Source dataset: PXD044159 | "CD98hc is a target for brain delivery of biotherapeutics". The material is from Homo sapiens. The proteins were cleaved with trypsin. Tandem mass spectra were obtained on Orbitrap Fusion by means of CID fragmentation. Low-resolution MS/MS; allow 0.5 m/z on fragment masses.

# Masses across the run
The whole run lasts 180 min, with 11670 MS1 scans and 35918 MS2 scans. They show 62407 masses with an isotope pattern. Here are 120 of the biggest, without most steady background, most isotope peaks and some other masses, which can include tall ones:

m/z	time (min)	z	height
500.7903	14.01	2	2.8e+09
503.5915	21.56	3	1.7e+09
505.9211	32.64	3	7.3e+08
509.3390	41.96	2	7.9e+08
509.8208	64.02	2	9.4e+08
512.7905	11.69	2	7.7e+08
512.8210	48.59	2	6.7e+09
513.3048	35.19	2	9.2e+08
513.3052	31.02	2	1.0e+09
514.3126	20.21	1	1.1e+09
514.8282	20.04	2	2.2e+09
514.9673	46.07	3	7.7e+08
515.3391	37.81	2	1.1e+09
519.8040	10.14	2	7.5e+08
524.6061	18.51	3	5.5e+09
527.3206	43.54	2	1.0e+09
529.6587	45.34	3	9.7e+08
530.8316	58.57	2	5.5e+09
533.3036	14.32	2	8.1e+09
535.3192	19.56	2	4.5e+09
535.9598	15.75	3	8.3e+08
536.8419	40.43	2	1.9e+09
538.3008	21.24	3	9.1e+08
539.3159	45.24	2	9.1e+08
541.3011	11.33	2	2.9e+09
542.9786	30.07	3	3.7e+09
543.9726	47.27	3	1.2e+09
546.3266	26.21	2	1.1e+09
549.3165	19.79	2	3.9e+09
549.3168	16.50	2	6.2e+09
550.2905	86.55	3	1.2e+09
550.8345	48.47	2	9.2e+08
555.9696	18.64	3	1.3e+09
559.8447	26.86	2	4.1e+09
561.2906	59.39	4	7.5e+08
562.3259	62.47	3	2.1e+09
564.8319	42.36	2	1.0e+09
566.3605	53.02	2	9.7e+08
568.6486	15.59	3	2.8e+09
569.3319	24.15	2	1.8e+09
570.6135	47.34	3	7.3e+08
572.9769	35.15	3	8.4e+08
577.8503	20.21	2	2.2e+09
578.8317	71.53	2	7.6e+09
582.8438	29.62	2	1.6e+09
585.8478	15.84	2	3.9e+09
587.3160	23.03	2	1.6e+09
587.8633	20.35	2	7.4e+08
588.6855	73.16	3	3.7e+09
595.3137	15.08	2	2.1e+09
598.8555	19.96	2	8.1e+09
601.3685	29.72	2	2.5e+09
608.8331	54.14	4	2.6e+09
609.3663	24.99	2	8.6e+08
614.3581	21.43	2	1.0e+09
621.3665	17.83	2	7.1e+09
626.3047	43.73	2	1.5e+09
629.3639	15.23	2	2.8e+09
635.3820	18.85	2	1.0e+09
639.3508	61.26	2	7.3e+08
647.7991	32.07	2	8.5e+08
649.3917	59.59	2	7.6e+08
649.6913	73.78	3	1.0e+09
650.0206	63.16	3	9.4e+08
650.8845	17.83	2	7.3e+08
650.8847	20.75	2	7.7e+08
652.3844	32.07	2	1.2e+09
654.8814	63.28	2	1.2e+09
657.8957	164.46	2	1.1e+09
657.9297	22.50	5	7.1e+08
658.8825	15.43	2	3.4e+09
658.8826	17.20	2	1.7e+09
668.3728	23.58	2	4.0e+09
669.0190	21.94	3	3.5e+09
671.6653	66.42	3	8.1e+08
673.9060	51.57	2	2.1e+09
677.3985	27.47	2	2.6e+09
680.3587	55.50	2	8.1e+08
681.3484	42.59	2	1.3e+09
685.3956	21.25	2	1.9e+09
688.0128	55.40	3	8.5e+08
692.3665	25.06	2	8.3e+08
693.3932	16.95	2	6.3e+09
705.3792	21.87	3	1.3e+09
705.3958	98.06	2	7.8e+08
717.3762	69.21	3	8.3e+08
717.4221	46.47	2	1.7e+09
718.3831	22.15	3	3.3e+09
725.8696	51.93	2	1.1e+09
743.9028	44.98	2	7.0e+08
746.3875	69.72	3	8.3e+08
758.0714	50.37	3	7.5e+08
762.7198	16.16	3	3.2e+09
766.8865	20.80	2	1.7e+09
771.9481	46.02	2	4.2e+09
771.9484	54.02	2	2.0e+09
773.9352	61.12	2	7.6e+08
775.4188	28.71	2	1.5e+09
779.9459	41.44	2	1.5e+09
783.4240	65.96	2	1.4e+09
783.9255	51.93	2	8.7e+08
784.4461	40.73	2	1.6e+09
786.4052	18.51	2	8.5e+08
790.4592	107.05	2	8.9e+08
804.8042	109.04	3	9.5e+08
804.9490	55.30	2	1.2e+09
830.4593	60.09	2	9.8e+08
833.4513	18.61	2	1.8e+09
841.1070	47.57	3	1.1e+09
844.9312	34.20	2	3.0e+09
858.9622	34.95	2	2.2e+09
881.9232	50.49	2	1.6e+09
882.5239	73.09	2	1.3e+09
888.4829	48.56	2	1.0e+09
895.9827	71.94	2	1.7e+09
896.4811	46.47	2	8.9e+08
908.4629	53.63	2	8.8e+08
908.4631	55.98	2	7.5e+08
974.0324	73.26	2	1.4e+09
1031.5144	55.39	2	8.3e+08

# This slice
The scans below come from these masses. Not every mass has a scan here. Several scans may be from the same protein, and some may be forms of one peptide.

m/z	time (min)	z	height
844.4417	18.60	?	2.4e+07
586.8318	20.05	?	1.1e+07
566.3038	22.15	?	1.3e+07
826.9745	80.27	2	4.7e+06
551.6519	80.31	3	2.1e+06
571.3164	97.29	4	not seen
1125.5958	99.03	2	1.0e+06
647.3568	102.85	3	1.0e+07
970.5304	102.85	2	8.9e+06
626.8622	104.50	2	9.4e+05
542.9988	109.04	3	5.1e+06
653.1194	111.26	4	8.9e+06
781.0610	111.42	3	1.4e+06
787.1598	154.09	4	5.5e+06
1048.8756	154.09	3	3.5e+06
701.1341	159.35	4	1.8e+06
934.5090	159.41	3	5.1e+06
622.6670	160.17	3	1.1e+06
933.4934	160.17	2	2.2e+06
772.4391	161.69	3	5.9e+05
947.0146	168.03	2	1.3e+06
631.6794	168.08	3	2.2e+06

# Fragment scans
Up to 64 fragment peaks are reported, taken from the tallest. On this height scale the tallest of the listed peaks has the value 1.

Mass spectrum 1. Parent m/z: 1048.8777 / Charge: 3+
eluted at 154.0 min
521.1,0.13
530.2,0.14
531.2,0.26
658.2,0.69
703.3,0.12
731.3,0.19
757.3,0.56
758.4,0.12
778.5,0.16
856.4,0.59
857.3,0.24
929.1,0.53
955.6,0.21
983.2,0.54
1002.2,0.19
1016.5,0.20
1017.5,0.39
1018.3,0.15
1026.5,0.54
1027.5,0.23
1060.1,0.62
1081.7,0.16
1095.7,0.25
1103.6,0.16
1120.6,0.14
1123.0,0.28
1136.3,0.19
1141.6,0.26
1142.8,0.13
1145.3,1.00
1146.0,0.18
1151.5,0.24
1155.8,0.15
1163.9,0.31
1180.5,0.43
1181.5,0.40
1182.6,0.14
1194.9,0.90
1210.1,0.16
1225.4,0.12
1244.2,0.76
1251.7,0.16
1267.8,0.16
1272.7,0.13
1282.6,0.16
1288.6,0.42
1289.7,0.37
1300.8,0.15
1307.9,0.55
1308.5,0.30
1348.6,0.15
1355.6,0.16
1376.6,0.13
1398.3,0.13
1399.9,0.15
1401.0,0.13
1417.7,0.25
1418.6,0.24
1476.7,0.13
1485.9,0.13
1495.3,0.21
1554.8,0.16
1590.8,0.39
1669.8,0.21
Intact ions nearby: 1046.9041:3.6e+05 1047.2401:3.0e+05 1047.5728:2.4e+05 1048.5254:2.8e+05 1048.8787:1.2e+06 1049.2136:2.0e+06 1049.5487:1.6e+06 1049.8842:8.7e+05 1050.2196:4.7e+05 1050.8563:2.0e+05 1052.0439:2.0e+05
Peak annotations: y6 at 530.2; y8 at 658.2; y9 at 757.3; y10 at 856.4; y11 at 955.6; y12 at 1026.5; y13 at 1141.6; y14 at 1288.6; y15 at 1417.7; y16 at 1554.8; y17 at 1669.8; y20++ at 983.2; y23++ at 1163.9; y26++ at 1307.9; b3 at 531.2; b5 at 731.3; b8 at 1017.5; b9 at 1180.5; b11 at 1376.6; b13 at 1590.8; b15++ at 929.1; b17++ at 1060.1; b18++ at 1095.7; b19++ at 1145.3; b20++ at 1194.9; b21++ at 1244.2; b22++ at 1272.7; b23++ at 1308.5; b28++ at 1485.9; b28-H2O++ at 1476.7; a5 at 703.3; y9 13C at 758.4; y10 13C at 857.3; b8 13C at 1018.3; y12 13C at 1027.5; y13 13C at 1142.8; b9 13C at 1181.5; y14 13C at 1289.7; y15 13C at 1418.6
First choice: [TMT6plex]-VSDSISAQYPVVDHEFDAVVVGAGGAGLR - 0.99

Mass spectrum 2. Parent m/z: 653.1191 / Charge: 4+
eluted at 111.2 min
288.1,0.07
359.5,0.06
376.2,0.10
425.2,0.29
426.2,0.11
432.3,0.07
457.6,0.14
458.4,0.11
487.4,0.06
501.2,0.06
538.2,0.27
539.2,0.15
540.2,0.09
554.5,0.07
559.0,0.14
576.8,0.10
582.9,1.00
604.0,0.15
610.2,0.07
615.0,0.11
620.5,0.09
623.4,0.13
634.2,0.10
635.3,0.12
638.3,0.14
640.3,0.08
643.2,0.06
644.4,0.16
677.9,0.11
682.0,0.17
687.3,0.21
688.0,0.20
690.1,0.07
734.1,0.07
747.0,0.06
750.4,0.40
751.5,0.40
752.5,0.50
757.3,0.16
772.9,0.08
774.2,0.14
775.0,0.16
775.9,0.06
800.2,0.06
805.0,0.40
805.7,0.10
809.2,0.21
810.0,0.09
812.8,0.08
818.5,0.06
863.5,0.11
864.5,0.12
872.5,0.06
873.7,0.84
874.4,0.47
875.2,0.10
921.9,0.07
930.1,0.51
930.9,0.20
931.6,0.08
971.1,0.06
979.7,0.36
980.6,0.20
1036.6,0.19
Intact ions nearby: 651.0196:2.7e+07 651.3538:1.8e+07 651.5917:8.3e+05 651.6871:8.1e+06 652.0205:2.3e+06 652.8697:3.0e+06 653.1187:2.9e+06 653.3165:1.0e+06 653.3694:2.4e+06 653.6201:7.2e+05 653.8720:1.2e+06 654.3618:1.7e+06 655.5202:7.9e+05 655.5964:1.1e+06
Peak annotations: y2 at 288.1; y3 at 425.2; y4 at 538.2; y6 at 750.4; y7 at 863.5; y7++ at 432.3; y12++ at 747.0; b5++ at 501.2; b6++ at 559.0; b8++ at 687.3; b10++ at 809.2; b11++ at 873.7; b12++ at 930.1; b13++ at 979.7; y5-NH3 at 634.2; b11-H2O++ at 864.5; y3 13C at 426.2
First choice: [TMT6plex]-MK[TMT6plex]PVSDQEENELVILHLR at M+1 - 0.55; [TMT6plex]-MK[TMT6plex]PVSDQ[Deamidated]EENELVILHLR - 0.30

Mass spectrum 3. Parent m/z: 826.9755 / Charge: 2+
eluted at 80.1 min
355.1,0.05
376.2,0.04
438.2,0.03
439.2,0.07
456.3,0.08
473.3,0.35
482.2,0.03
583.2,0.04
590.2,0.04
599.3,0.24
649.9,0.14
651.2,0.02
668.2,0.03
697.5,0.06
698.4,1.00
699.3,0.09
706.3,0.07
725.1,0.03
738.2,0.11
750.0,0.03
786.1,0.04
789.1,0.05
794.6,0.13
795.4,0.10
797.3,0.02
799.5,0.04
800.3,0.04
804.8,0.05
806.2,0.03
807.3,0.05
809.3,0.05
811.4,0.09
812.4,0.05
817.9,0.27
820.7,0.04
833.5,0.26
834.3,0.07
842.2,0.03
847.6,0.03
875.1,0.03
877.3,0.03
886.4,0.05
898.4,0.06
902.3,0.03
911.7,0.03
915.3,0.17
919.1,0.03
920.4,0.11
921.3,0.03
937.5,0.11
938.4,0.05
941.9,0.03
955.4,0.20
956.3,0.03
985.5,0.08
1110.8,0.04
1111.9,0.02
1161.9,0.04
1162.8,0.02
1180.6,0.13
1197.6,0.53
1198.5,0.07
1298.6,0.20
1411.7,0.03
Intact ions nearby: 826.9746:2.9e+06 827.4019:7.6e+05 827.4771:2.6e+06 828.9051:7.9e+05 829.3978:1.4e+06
Peak annotations: y1 at 376.2; y2 at 473.3; y4 at 698.4; y5 at 811.4; y6 at 898.4; y7 at 985.5; y9 at 1197.6; y9++ at 599.3; y10 at 1298.6; y10++ at 649.9; y11 at 1411.7; y11++ at 706.3; b3 at 355.1; b6 at 668.2; b8 at 842.2; b9 at 955.4; y3-H2O at 583.2; b4-H2O at 438.2; b4-NH3 at 439.2; b6-NH3 at 651.2; b7-NH3 at 738.2; b9-H2O at 937.5; b11 or y9-NH3 at 1180.6; prec-H2O++ at 817.9; y4 13C at 699.3; y5 13C at 812.4; b9 13C at 956.3; y9 13C at 1198.5
First choice: QLITPDSSLPQPK[TMT6plex] - 0.99

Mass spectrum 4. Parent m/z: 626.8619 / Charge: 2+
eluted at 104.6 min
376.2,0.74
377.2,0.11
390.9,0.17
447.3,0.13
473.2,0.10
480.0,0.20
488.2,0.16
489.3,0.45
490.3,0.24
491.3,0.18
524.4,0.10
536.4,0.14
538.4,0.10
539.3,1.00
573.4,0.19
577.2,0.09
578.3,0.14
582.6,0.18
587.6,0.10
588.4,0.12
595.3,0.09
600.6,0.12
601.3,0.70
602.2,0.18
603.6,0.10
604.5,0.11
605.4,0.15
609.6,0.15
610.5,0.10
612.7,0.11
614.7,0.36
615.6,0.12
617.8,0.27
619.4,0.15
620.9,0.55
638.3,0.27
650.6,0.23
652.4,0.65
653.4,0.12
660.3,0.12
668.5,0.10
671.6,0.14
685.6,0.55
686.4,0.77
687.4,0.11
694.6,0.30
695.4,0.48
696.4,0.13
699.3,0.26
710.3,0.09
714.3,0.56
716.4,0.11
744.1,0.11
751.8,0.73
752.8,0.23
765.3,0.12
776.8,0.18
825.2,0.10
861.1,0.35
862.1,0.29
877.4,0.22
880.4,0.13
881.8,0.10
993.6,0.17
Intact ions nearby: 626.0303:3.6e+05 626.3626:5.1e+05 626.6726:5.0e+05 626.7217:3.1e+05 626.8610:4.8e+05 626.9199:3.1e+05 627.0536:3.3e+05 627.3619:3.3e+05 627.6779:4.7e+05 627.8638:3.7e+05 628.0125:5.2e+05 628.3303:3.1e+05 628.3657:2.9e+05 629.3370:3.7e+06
Peak annotations: y1 at 376.2; y2 at 539.3; y3 at 652.4; y4 at 765.3; y5 at 880.4; y6 at 993.6; b4 at 488.2; b5 at 601.3; b6 at 714.3; b7 at 877.4; prec-H2O++ at 617.8; y1 13C at 377.2; b5 13C at 602.2; y3 13C at 653.4
First choice: VC[Carbamidomethyl]LDIIYK[TMT6plex] - 0.99

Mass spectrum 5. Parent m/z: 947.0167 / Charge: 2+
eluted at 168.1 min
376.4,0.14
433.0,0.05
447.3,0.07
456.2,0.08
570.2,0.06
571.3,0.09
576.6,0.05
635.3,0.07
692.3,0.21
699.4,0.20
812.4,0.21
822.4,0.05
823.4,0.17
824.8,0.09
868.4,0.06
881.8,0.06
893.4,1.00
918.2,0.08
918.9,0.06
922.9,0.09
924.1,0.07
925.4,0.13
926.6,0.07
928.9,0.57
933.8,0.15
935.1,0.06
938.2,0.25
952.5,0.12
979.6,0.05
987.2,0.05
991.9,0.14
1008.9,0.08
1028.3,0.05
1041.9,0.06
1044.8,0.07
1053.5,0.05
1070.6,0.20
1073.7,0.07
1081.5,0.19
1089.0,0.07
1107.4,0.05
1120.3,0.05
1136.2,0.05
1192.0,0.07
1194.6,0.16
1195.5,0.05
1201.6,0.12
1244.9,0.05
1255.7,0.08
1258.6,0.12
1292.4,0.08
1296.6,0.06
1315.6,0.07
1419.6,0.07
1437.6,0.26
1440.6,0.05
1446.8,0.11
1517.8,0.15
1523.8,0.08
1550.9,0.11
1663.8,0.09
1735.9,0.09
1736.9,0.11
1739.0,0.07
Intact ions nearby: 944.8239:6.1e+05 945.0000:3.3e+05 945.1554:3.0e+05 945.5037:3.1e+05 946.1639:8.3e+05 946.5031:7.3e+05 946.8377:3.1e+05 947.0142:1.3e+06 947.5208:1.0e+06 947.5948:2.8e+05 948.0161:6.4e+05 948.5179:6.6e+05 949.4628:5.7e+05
Peak annotations: y1 at 376.4; y2 at 447.3; y4 at 635.3; y5 at 692.3; y6 at 823.4; y7 at 952.5; y8 at 1081.5; y9 at 1194.6; y11 at 1437.6; y12 at 1550.9; b2 at 456.2; b3 at 570.2; b4 at 699.4; b5 at 812.4; b7 at 1070.6; b8 at 1201.6; b9 at 1258.6; b10 at 1315.6; b11 at 1446.8; b12 at 1517.8; y11-H2O at 1419.6; b7-NH3 at 1053.5; prec-H2O++ at 938.2; y9 13C at 1195.5
First choice: [TMT6plex]-LINEIEEMGGMAK[TMT6plex] - 0.99

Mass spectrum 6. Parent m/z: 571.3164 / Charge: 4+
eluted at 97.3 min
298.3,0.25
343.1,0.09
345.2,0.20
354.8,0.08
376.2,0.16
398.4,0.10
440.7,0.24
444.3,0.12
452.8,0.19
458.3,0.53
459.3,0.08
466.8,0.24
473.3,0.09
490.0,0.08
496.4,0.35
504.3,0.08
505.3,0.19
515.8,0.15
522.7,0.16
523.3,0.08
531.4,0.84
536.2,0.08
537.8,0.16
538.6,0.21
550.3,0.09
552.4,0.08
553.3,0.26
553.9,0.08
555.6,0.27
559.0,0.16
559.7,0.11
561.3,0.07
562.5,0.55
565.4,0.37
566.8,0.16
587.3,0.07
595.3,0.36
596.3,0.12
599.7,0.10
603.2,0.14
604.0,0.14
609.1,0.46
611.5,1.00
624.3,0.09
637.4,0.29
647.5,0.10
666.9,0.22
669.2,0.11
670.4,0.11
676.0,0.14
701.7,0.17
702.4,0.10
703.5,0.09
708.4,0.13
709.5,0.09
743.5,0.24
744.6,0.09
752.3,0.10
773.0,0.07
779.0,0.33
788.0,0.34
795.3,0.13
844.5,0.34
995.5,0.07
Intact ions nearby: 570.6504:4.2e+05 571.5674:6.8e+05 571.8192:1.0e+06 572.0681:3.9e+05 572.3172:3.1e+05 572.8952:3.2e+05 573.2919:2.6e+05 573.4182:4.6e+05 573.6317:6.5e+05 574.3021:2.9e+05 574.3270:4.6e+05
Peak annotations: y3 at 345.2; y4 at 458.3; y5 at 595.3; y5++ at 298.3; y6 at 708.4; y9++ at 505.3; y10++ at 562.5; y11++ at 611.5; y12++ at 676.0; y14++ at 773.0; y14+++ at 515.8; b1 at 343.1; b3 at 553.3; b4 at 624.3; b6 at 795.3; b7++ at 466.8; b8++ at 531.4; b10++ at 637.4; b12++ at 752.3; b13++ at 788.0; b14++ at 844.5; b15+++ at 609.1; b12-H2O++ at 743.5; b13-H2O++ at 779.0; y15+++ or y10-H2O++ at 553.9; y4 13C at 459.3; y5 13C at 596.3
First choice: [TMT6plex]-IPLANGHEPDETALHLAVR - 0.99

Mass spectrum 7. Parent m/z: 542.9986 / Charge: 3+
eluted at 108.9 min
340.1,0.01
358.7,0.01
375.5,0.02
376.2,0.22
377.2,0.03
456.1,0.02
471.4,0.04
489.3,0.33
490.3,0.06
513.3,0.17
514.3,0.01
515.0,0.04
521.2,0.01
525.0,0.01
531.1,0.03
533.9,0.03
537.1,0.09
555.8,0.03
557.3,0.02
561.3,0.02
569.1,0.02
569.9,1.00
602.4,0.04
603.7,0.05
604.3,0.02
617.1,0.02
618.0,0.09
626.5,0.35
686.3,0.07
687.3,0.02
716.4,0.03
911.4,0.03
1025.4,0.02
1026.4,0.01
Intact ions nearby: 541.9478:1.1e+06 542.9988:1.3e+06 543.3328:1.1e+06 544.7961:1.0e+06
Peak annotations: y1 at 376.2; y2 at 489.3; y3 at 602.4; y4 at 716.4; b7 at 911.4; b8++ at 513.3; b9++ at 569.9; b10++ at 626.5; y2-H2O at 471.4; prec-H2O+++ at 537.1; y1 13C at 377.2; y2 13C at 490.3
First choice: [TMT6plex]-EDLPVGANILK[TMT6plex] - 0.99

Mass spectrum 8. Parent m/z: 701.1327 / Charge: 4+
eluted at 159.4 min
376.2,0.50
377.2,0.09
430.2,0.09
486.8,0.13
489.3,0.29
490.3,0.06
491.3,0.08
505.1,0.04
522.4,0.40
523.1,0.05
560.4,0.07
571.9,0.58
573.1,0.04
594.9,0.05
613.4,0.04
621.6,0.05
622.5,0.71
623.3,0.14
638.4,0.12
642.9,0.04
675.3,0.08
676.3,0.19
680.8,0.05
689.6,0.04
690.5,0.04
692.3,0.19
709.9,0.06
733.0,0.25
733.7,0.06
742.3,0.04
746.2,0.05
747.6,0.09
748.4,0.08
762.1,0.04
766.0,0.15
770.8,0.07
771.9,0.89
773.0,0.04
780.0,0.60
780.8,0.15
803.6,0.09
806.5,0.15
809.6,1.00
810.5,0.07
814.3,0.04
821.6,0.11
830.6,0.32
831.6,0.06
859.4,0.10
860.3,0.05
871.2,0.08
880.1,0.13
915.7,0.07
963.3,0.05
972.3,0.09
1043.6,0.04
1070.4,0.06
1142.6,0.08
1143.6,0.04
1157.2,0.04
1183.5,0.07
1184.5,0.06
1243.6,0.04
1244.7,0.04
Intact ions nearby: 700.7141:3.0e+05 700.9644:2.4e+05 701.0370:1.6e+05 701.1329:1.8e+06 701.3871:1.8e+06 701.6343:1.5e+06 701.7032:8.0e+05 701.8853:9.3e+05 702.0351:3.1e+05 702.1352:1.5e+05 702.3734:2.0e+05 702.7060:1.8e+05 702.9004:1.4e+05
Peak annotations: y1 at 376.2; y2 at 489.3; y3 at 560.4; y4 at 675.3; y13++ at 780.0; y14++ at 830.6; y15++ at 880.1; y16++ at 915.7; y17++ at 972.3; b4 at 746.2; b5 at 859.4; b6++ at 486.8; b7++ at 522.4; b8 at 1142.6; b8++ at 571.9; b9 at 1243.6; b9++ at 622.5; y14-H2O++ at 821.6; y1 13C at 377.2; y2 13C at 490.3; b5 13C at 860.3; b8 13C at 1143.6; b9 13C at 1244.7
First choice: [TMT6plex]-ENC[Carbamidomethyl]LILAVTPANTDLANSDALK[TMT6plex] - 0.99

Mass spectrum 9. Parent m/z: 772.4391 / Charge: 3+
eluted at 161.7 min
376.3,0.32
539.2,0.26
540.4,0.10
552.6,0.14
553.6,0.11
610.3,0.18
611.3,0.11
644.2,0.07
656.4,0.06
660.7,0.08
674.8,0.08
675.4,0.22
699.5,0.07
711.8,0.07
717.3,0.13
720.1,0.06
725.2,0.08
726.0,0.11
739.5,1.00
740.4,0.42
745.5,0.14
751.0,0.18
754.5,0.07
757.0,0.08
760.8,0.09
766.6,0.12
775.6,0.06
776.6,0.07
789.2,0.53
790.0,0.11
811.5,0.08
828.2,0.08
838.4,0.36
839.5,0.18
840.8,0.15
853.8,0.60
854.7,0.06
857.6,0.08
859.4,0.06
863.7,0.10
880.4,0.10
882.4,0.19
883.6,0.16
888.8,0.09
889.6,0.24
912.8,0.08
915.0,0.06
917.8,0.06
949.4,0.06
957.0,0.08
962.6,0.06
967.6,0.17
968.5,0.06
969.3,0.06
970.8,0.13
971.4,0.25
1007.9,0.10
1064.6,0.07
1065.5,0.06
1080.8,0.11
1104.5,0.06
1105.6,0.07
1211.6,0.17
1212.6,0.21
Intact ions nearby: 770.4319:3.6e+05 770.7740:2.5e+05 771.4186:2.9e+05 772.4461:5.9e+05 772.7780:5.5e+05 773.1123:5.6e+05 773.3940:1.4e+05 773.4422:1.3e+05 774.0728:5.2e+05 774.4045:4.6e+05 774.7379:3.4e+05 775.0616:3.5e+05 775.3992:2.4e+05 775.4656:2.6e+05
Peak annotations: y1 at 376.3; y2 at 539.2; y3 at 610.3; y5 at 838.4; y6 at 967.6; y7 at 1104.5; y10++ at 717.3; b4 at 656.4; b6 at 882.4; b9 at 1211.6; b10++ at 674.8; b11++ at 739.5; b12++ at 789.2; b13++ at 853.8; b14++ at 888.8; b15++ at 970.8; y6-H2O at 949.4; b8-H2O at 1064.6; b14-NH3++ or b14-H2O++ at 880.4; prec-H2O+++ at 766.6; y2 13C at 540.4; y5 13C at 839.5; y6 13C at 968.5; b8-H2O 13C at 1065.5
First choice: [TMT6plex]-LQGQLLSIEHEVEAYK[TMT6plex] - 0.99

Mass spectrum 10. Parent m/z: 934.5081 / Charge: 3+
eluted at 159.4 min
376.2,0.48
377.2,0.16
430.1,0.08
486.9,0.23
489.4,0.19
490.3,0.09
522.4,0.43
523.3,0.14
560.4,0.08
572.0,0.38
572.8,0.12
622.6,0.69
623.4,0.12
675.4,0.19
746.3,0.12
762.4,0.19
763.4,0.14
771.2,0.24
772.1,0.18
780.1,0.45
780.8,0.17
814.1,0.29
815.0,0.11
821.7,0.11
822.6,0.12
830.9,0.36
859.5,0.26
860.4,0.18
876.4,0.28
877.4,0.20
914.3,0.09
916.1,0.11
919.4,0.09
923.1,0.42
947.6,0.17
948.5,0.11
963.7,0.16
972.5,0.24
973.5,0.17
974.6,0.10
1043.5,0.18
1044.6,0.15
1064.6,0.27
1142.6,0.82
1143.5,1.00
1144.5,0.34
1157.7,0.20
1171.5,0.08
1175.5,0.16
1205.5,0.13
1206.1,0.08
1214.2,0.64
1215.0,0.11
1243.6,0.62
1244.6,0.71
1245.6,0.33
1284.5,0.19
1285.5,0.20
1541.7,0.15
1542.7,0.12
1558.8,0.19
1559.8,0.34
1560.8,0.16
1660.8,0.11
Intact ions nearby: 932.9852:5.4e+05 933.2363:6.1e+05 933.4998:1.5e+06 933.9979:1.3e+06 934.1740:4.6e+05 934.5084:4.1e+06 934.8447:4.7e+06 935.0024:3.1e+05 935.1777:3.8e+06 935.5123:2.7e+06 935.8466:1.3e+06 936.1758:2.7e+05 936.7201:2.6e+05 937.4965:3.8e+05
Same neutral mass as scan 8, at another charge and at about the same time. Shared peaks include that scan's b8, b8++, b9, y1, y2, y3, y4 and y13++.
Peak annotations: y1 at 376.2; y2 at 489.4; y3 at 560.4; y4 at 675.4; y5 at 762.4; y6 at 876.4; y7 at 947.6; y9 at 1175.5; y13 at 1558.8; y13++ at 780.1; b4 at 746.3; b5 at 859.5; b6 at 972.5; b6++ at 486.9; b7 at 1043.5; b7++ at 522.4; b8 at 1142.6; b8++ at 572.0; b9 at 1243.6; b13++ at 814.1; y13-NH3 at 1541.7; y1 13C at 377.2; y2 13C at 490.3; b5 13C at 860.4; y7 13C at 948.5; b6 13C at 973.5; b7 13C at 1044.6; y13-NH3 13C at 1542.7
First choice: [TMT6plex]-ENC[Carbamidomethyl]LILAVTPANTDLANSDALK[TMT6plex] - 0.99

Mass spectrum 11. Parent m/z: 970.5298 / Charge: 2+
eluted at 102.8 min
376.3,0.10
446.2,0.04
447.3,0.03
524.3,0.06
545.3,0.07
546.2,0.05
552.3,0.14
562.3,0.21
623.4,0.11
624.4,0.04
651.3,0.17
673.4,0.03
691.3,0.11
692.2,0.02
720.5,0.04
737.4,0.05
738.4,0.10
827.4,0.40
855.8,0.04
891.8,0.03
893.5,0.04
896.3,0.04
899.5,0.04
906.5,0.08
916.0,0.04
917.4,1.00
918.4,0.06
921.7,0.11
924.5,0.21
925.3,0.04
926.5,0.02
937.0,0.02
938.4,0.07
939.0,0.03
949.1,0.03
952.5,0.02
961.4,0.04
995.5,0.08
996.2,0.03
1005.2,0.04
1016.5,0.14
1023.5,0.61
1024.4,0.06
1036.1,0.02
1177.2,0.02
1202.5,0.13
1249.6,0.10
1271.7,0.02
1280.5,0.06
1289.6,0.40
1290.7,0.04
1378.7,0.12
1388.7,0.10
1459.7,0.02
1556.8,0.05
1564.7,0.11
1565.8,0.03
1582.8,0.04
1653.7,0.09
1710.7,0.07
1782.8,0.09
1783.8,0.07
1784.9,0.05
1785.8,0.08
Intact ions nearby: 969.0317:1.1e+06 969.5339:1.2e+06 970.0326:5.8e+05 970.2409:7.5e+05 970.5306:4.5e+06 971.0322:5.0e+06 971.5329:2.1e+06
Peak annotations: y1 at 376.3; y3 at 562.3; y4 at 691.3; y6 at 917.4; y7 at 1016.5; y8 at 1202.5; y9 at 1289.6; y10 at 1388.7; y11 at 1459.7; y12 at 1556.8; y13 at 1653.7; y13++ at 827.4; b4 at 552.3; b5 at 651.3; b6 at 738.4; b7 at 924.5; b8 at 1023.5; b10 at 1249.6; b11 at 1378.7; b13 at 1564.7; y3-NH3 at 545.3; y4-H2O at 673.4; y6-H2O at 899.5; y9-H2O at 1271.7; b6-H2O at 720.5; b7-H2O at 906.5; a4 at 524.3; a5 at 623.4; a8 at 995.5; prec-H2O++ at 961.4; y4 13C at 692.2; y6 13C at 918.4; b7 13C at 925.3; b8 13C at 1024.4; y9 13C at 1290.7; b13 13C at 1565.8
First choice: [TMT6plex]-GPPAVSWVPEEGEK[TMT6plex] - 0.99

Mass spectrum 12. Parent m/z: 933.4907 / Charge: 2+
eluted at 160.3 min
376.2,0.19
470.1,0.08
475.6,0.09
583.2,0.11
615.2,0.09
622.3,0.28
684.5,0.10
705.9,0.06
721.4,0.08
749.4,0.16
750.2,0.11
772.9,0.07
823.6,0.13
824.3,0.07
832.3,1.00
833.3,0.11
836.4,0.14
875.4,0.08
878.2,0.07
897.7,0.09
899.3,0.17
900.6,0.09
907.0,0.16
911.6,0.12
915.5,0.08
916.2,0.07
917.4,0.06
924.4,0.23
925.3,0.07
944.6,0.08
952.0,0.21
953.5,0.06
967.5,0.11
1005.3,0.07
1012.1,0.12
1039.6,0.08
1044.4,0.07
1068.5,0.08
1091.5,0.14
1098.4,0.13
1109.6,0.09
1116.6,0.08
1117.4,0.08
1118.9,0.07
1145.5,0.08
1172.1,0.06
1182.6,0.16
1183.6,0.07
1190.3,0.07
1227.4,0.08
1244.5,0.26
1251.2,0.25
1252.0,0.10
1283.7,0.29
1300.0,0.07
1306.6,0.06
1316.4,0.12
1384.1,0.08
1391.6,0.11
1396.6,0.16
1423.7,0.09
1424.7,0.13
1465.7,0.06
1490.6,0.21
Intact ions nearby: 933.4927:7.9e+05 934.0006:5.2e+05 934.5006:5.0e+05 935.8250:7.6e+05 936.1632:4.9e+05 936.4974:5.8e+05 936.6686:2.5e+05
Peak annotations: y1 at 376.2; y3 at 622.3; y4 at 721.4; y5 at 836.4; y6 at 967.5; y7 at 1068.5; y8 at 1182.6; y9 at 1283.7; y10 at 1396.6; y13++ at 832.3; b5 at 470.1; b6 at 583.2; b9 at 899.3; b11 at 1145.5; b12 at 1244.5; b13 at 1391.6; b14 at 1490.6; b12-NH3 at 1227.4; a11 at 1117.4; prec-H2O++ at 924.4; y8 13C at 1183.6
First choice: SDPGLLTNTMDVFVK[TMT6plex] - 0.90

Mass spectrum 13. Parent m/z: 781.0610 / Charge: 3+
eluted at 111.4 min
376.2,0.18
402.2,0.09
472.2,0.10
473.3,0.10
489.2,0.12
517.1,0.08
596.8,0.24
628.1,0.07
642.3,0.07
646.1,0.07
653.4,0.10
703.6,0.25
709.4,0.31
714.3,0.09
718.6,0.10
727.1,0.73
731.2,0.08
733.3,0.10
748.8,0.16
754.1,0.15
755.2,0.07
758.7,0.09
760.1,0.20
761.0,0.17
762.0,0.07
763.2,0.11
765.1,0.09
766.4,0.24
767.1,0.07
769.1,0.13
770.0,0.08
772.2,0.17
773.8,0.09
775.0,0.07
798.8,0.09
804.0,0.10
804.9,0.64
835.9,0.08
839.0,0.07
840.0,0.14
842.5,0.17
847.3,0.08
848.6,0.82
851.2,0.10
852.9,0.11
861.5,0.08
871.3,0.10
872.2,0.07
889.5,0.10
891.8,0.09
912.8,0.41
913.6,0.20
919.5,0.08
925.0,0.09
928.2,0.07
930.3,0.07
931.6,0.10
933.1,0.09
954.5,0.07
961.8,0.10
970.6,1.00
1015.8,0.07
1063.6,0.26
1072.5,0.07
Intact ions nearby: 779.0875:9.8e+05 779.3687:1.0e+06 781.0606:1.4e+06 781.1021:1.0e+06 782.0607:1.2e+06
Peak annotations: y1 at 376.2; y9++ at 653.4; y10++ at 727.1; y12++ at 804.9; y13++ at 848.6; y14++ at 912.8; y15++ at 970.6; y16++ at 1063.6; y16+++ at 709.4; b4 at 402.2; b5 at 517.1; b6 at 646.1; b7 at 733.3; b9 at 889.5; b6-H2O at 628.1; y2 or a5 at 489.2
First choice: SGAWDESGVFIYTTSNHIK[TMT6plex] - 0.99

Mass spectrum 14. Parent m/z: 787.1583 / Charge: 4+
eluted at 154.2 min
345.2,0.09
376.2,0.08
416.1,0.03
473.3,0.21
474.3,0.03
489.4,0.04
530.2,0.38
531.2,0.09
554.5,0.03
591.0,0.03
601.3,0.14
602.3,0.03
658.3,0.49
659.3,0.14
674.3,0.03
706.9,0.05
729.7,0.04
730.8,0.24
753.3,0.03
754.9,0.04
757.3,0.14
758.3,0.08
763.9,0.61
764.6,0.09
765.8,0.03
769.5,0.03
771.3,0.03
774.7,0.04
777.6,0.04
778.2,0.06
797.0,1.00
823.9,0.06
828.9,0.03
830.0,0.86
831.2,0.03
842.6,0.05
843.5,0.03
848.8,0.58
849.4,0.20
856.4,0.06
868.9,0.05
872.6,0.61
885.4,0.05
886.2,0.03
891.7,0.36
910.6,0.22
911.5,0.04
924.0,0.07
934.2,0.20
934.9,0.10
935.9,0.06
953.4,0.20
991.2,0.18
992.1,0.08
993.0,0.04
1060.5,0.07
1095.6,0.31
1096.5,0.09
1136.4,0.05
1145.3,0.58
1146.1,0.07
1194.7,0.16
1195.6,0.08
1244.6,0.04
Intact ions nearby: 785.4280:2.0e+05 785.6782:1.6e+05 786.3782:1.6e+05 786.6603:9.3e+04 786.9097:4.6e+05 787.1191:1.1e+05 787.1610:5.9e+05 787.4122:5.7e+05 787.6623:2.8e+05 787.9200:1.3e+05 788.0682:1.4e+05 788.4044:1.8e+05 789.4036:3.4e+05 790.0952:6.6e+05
Peak annotations: y3 at 345.2; y5 at 473.3; y6 at 530.2; y7 at 601.3; y8 at 658.3; y9 at 757.3; y10 at 856.4; y19++ at 934.9; y27+++ at 910.6; b18++ at 1095.6; b19++ at 1145.3; b20++ at 1194.7; y5 13C at 474.3; y7 13C at 602.3; y8 13C at 659.3; y9 13C at 758.3
First choice: [TMT6plex]-VSDSISAQYPVVDHEFDAVVVGAGGAGLR at M+1 - 0.80

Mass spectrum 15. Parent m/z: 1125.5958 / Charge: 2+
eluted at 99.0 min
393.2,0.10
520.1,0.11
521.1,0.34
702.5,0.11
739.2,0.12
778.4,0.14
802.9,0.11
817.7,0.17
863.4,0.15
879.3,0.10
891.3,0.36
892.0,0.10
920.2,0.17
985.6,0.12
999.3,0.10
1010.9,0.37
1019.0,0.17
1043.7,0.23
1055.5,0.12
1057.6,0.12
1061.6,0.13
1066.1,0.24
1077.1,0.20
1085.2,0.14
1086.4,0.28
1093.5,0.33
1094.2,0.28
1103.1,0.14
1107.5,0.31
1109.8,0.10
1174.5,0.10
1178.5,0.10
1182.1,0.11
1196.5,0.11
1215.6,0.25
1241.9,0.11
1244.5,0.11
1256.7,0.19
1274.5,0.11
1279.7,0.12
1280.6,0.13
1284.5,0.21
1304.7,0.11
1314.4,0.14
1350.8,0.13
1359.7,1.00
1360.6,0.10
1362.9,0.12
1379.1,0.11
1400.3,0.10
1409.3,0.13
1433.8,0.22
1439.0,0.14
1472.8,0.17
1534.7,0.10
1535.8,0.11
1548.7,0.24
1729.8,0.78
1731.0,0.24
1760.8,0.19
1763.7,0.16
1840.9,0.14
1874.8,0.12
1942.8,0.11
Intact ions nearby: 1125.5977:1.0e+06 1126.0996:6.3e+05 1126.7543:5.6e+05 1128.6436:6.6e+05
Peak annotations: y4 at 702.5; y5 at 817.7; y10 at 1359.7; y11 at 1472.8; y13 at 1729.8; b1 at 393.2; b2 at 521.1; b4 at 778.4; b5 at 891.3; b9 at 1304.7; b10 at 1433.8; b11 at 1548.7; b13 at 1760.8; b14 at 1874.8; y9-H2O at 1244.5; y14-NH3 at 1840.9; a5 at 863.4; b7-H2O or y7-NH3 at 1057.6; y10 13C at 1360.6
First choice: [TMT6plex]-YQPC[Carbamidomethyl]LPSTQEDVINK[TMT6plex] - 0.99

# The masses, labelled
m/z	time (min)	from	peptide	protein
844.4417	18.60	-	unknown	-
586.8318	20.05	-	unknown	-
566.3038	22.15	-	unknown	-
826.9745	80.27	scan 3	QLITPDSSLPQPK[TMT6plex]	SLC6A12
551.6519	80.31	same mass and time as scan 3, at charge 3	QLITPDSSLPQPK[TMT6plex]	SLC6A12
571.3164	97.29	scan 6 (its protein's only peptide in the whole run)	[TMT6plex]-IPLANGHEPDETALHLAVR	ASAP2 (rests on one peptide)
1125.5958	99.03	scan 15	[TMT6plex]-YQPC[Carbamidomethyl]LPSTQEDVINK[TMT6plex]	GFM1
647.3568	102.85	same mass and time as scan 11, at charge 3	[TMT6plex]-GPPAVSWVPEEGEK[TMT6plex]	SLC6A12
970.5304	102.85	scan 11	[TMT6plex]-GPPAVSWVPEEGEK[TMT6plex]	SLC6A12
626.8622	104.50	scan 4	VC[Carbamidomethyl]LDIIYK[TMT6plex]	PRKDC
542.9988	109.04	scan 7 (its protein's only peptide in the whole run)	[TMT6plex]-EDLPVGANILK[TMT6plex]	FAT3 (rests on one peptide)
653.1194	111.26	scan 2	[TMT6plex]-MK[TMT6plex]PVSDQEENELVILHLR at M+1 (modification uncertain)	TBC1D4
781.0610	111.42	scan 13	SGAWDESGVFIYTTSNHIK[TMT6plex]	COPA
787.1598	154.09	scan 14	[TMT6plex]-VSDSISAQYPVVDHEFDAVVVGAGGAGLR at M+1 (uncertain)	SDHA, if the peptide is right
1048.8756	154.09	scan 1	[TMT6plex]-VSDSISAQYPVVDHEFDAVVVGAGGAGLR	SDHA
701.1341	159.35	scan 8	[TMT6plex]-ENC[Carbamidomethyl]LILAVTPANTDLANSDALK[TMT6plex]	DNM3
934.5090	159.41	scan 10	[TMT6plex]-ENC[Carbamidomethyl]LILAVTPANTDLANSDALK[TMT6plex]	DNM3
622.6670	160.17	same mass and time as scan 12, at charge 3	SDPGLLTNTMDVFVK[TMT6plex]	PRKDC
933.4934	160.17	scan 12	SDPGLLTNTMDVFVK[TMT6plex]	PRKDC
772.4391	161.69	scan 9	[TMT6plex]-LQGQLLSIEHEVEAYK[TMT6plex]	DNM3
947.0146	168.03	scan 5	[TMT6plex]-LINEIEEMGGMAK[TMT6plex]	MMUT
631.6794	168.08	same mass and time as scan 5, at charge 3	[TMT6plex]-LINEIEEMGGMAK[TMT6plex]	MMUT

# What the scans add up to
- Scans 3 and 11: 2 peptides of Sodium- and chloride-dependent betaine transporter (SLC6A12, P48065). These scans cover residues 11-24 and 571-583 of its 614 residues.
- Scans 4 and 12: 2 peptides of DNA-dependent protein kinase catalytic subunit (PRKDC, P78527). These scans cover residues 2434-2441 and 3993-4007 of its 4128 residues.
- Scans 8, 9 and 10: 2 peptides of Dynamin-3 (DNM3, Q9UQ16). These scans cover residues 167-188 and 300-315 of its 869 residues.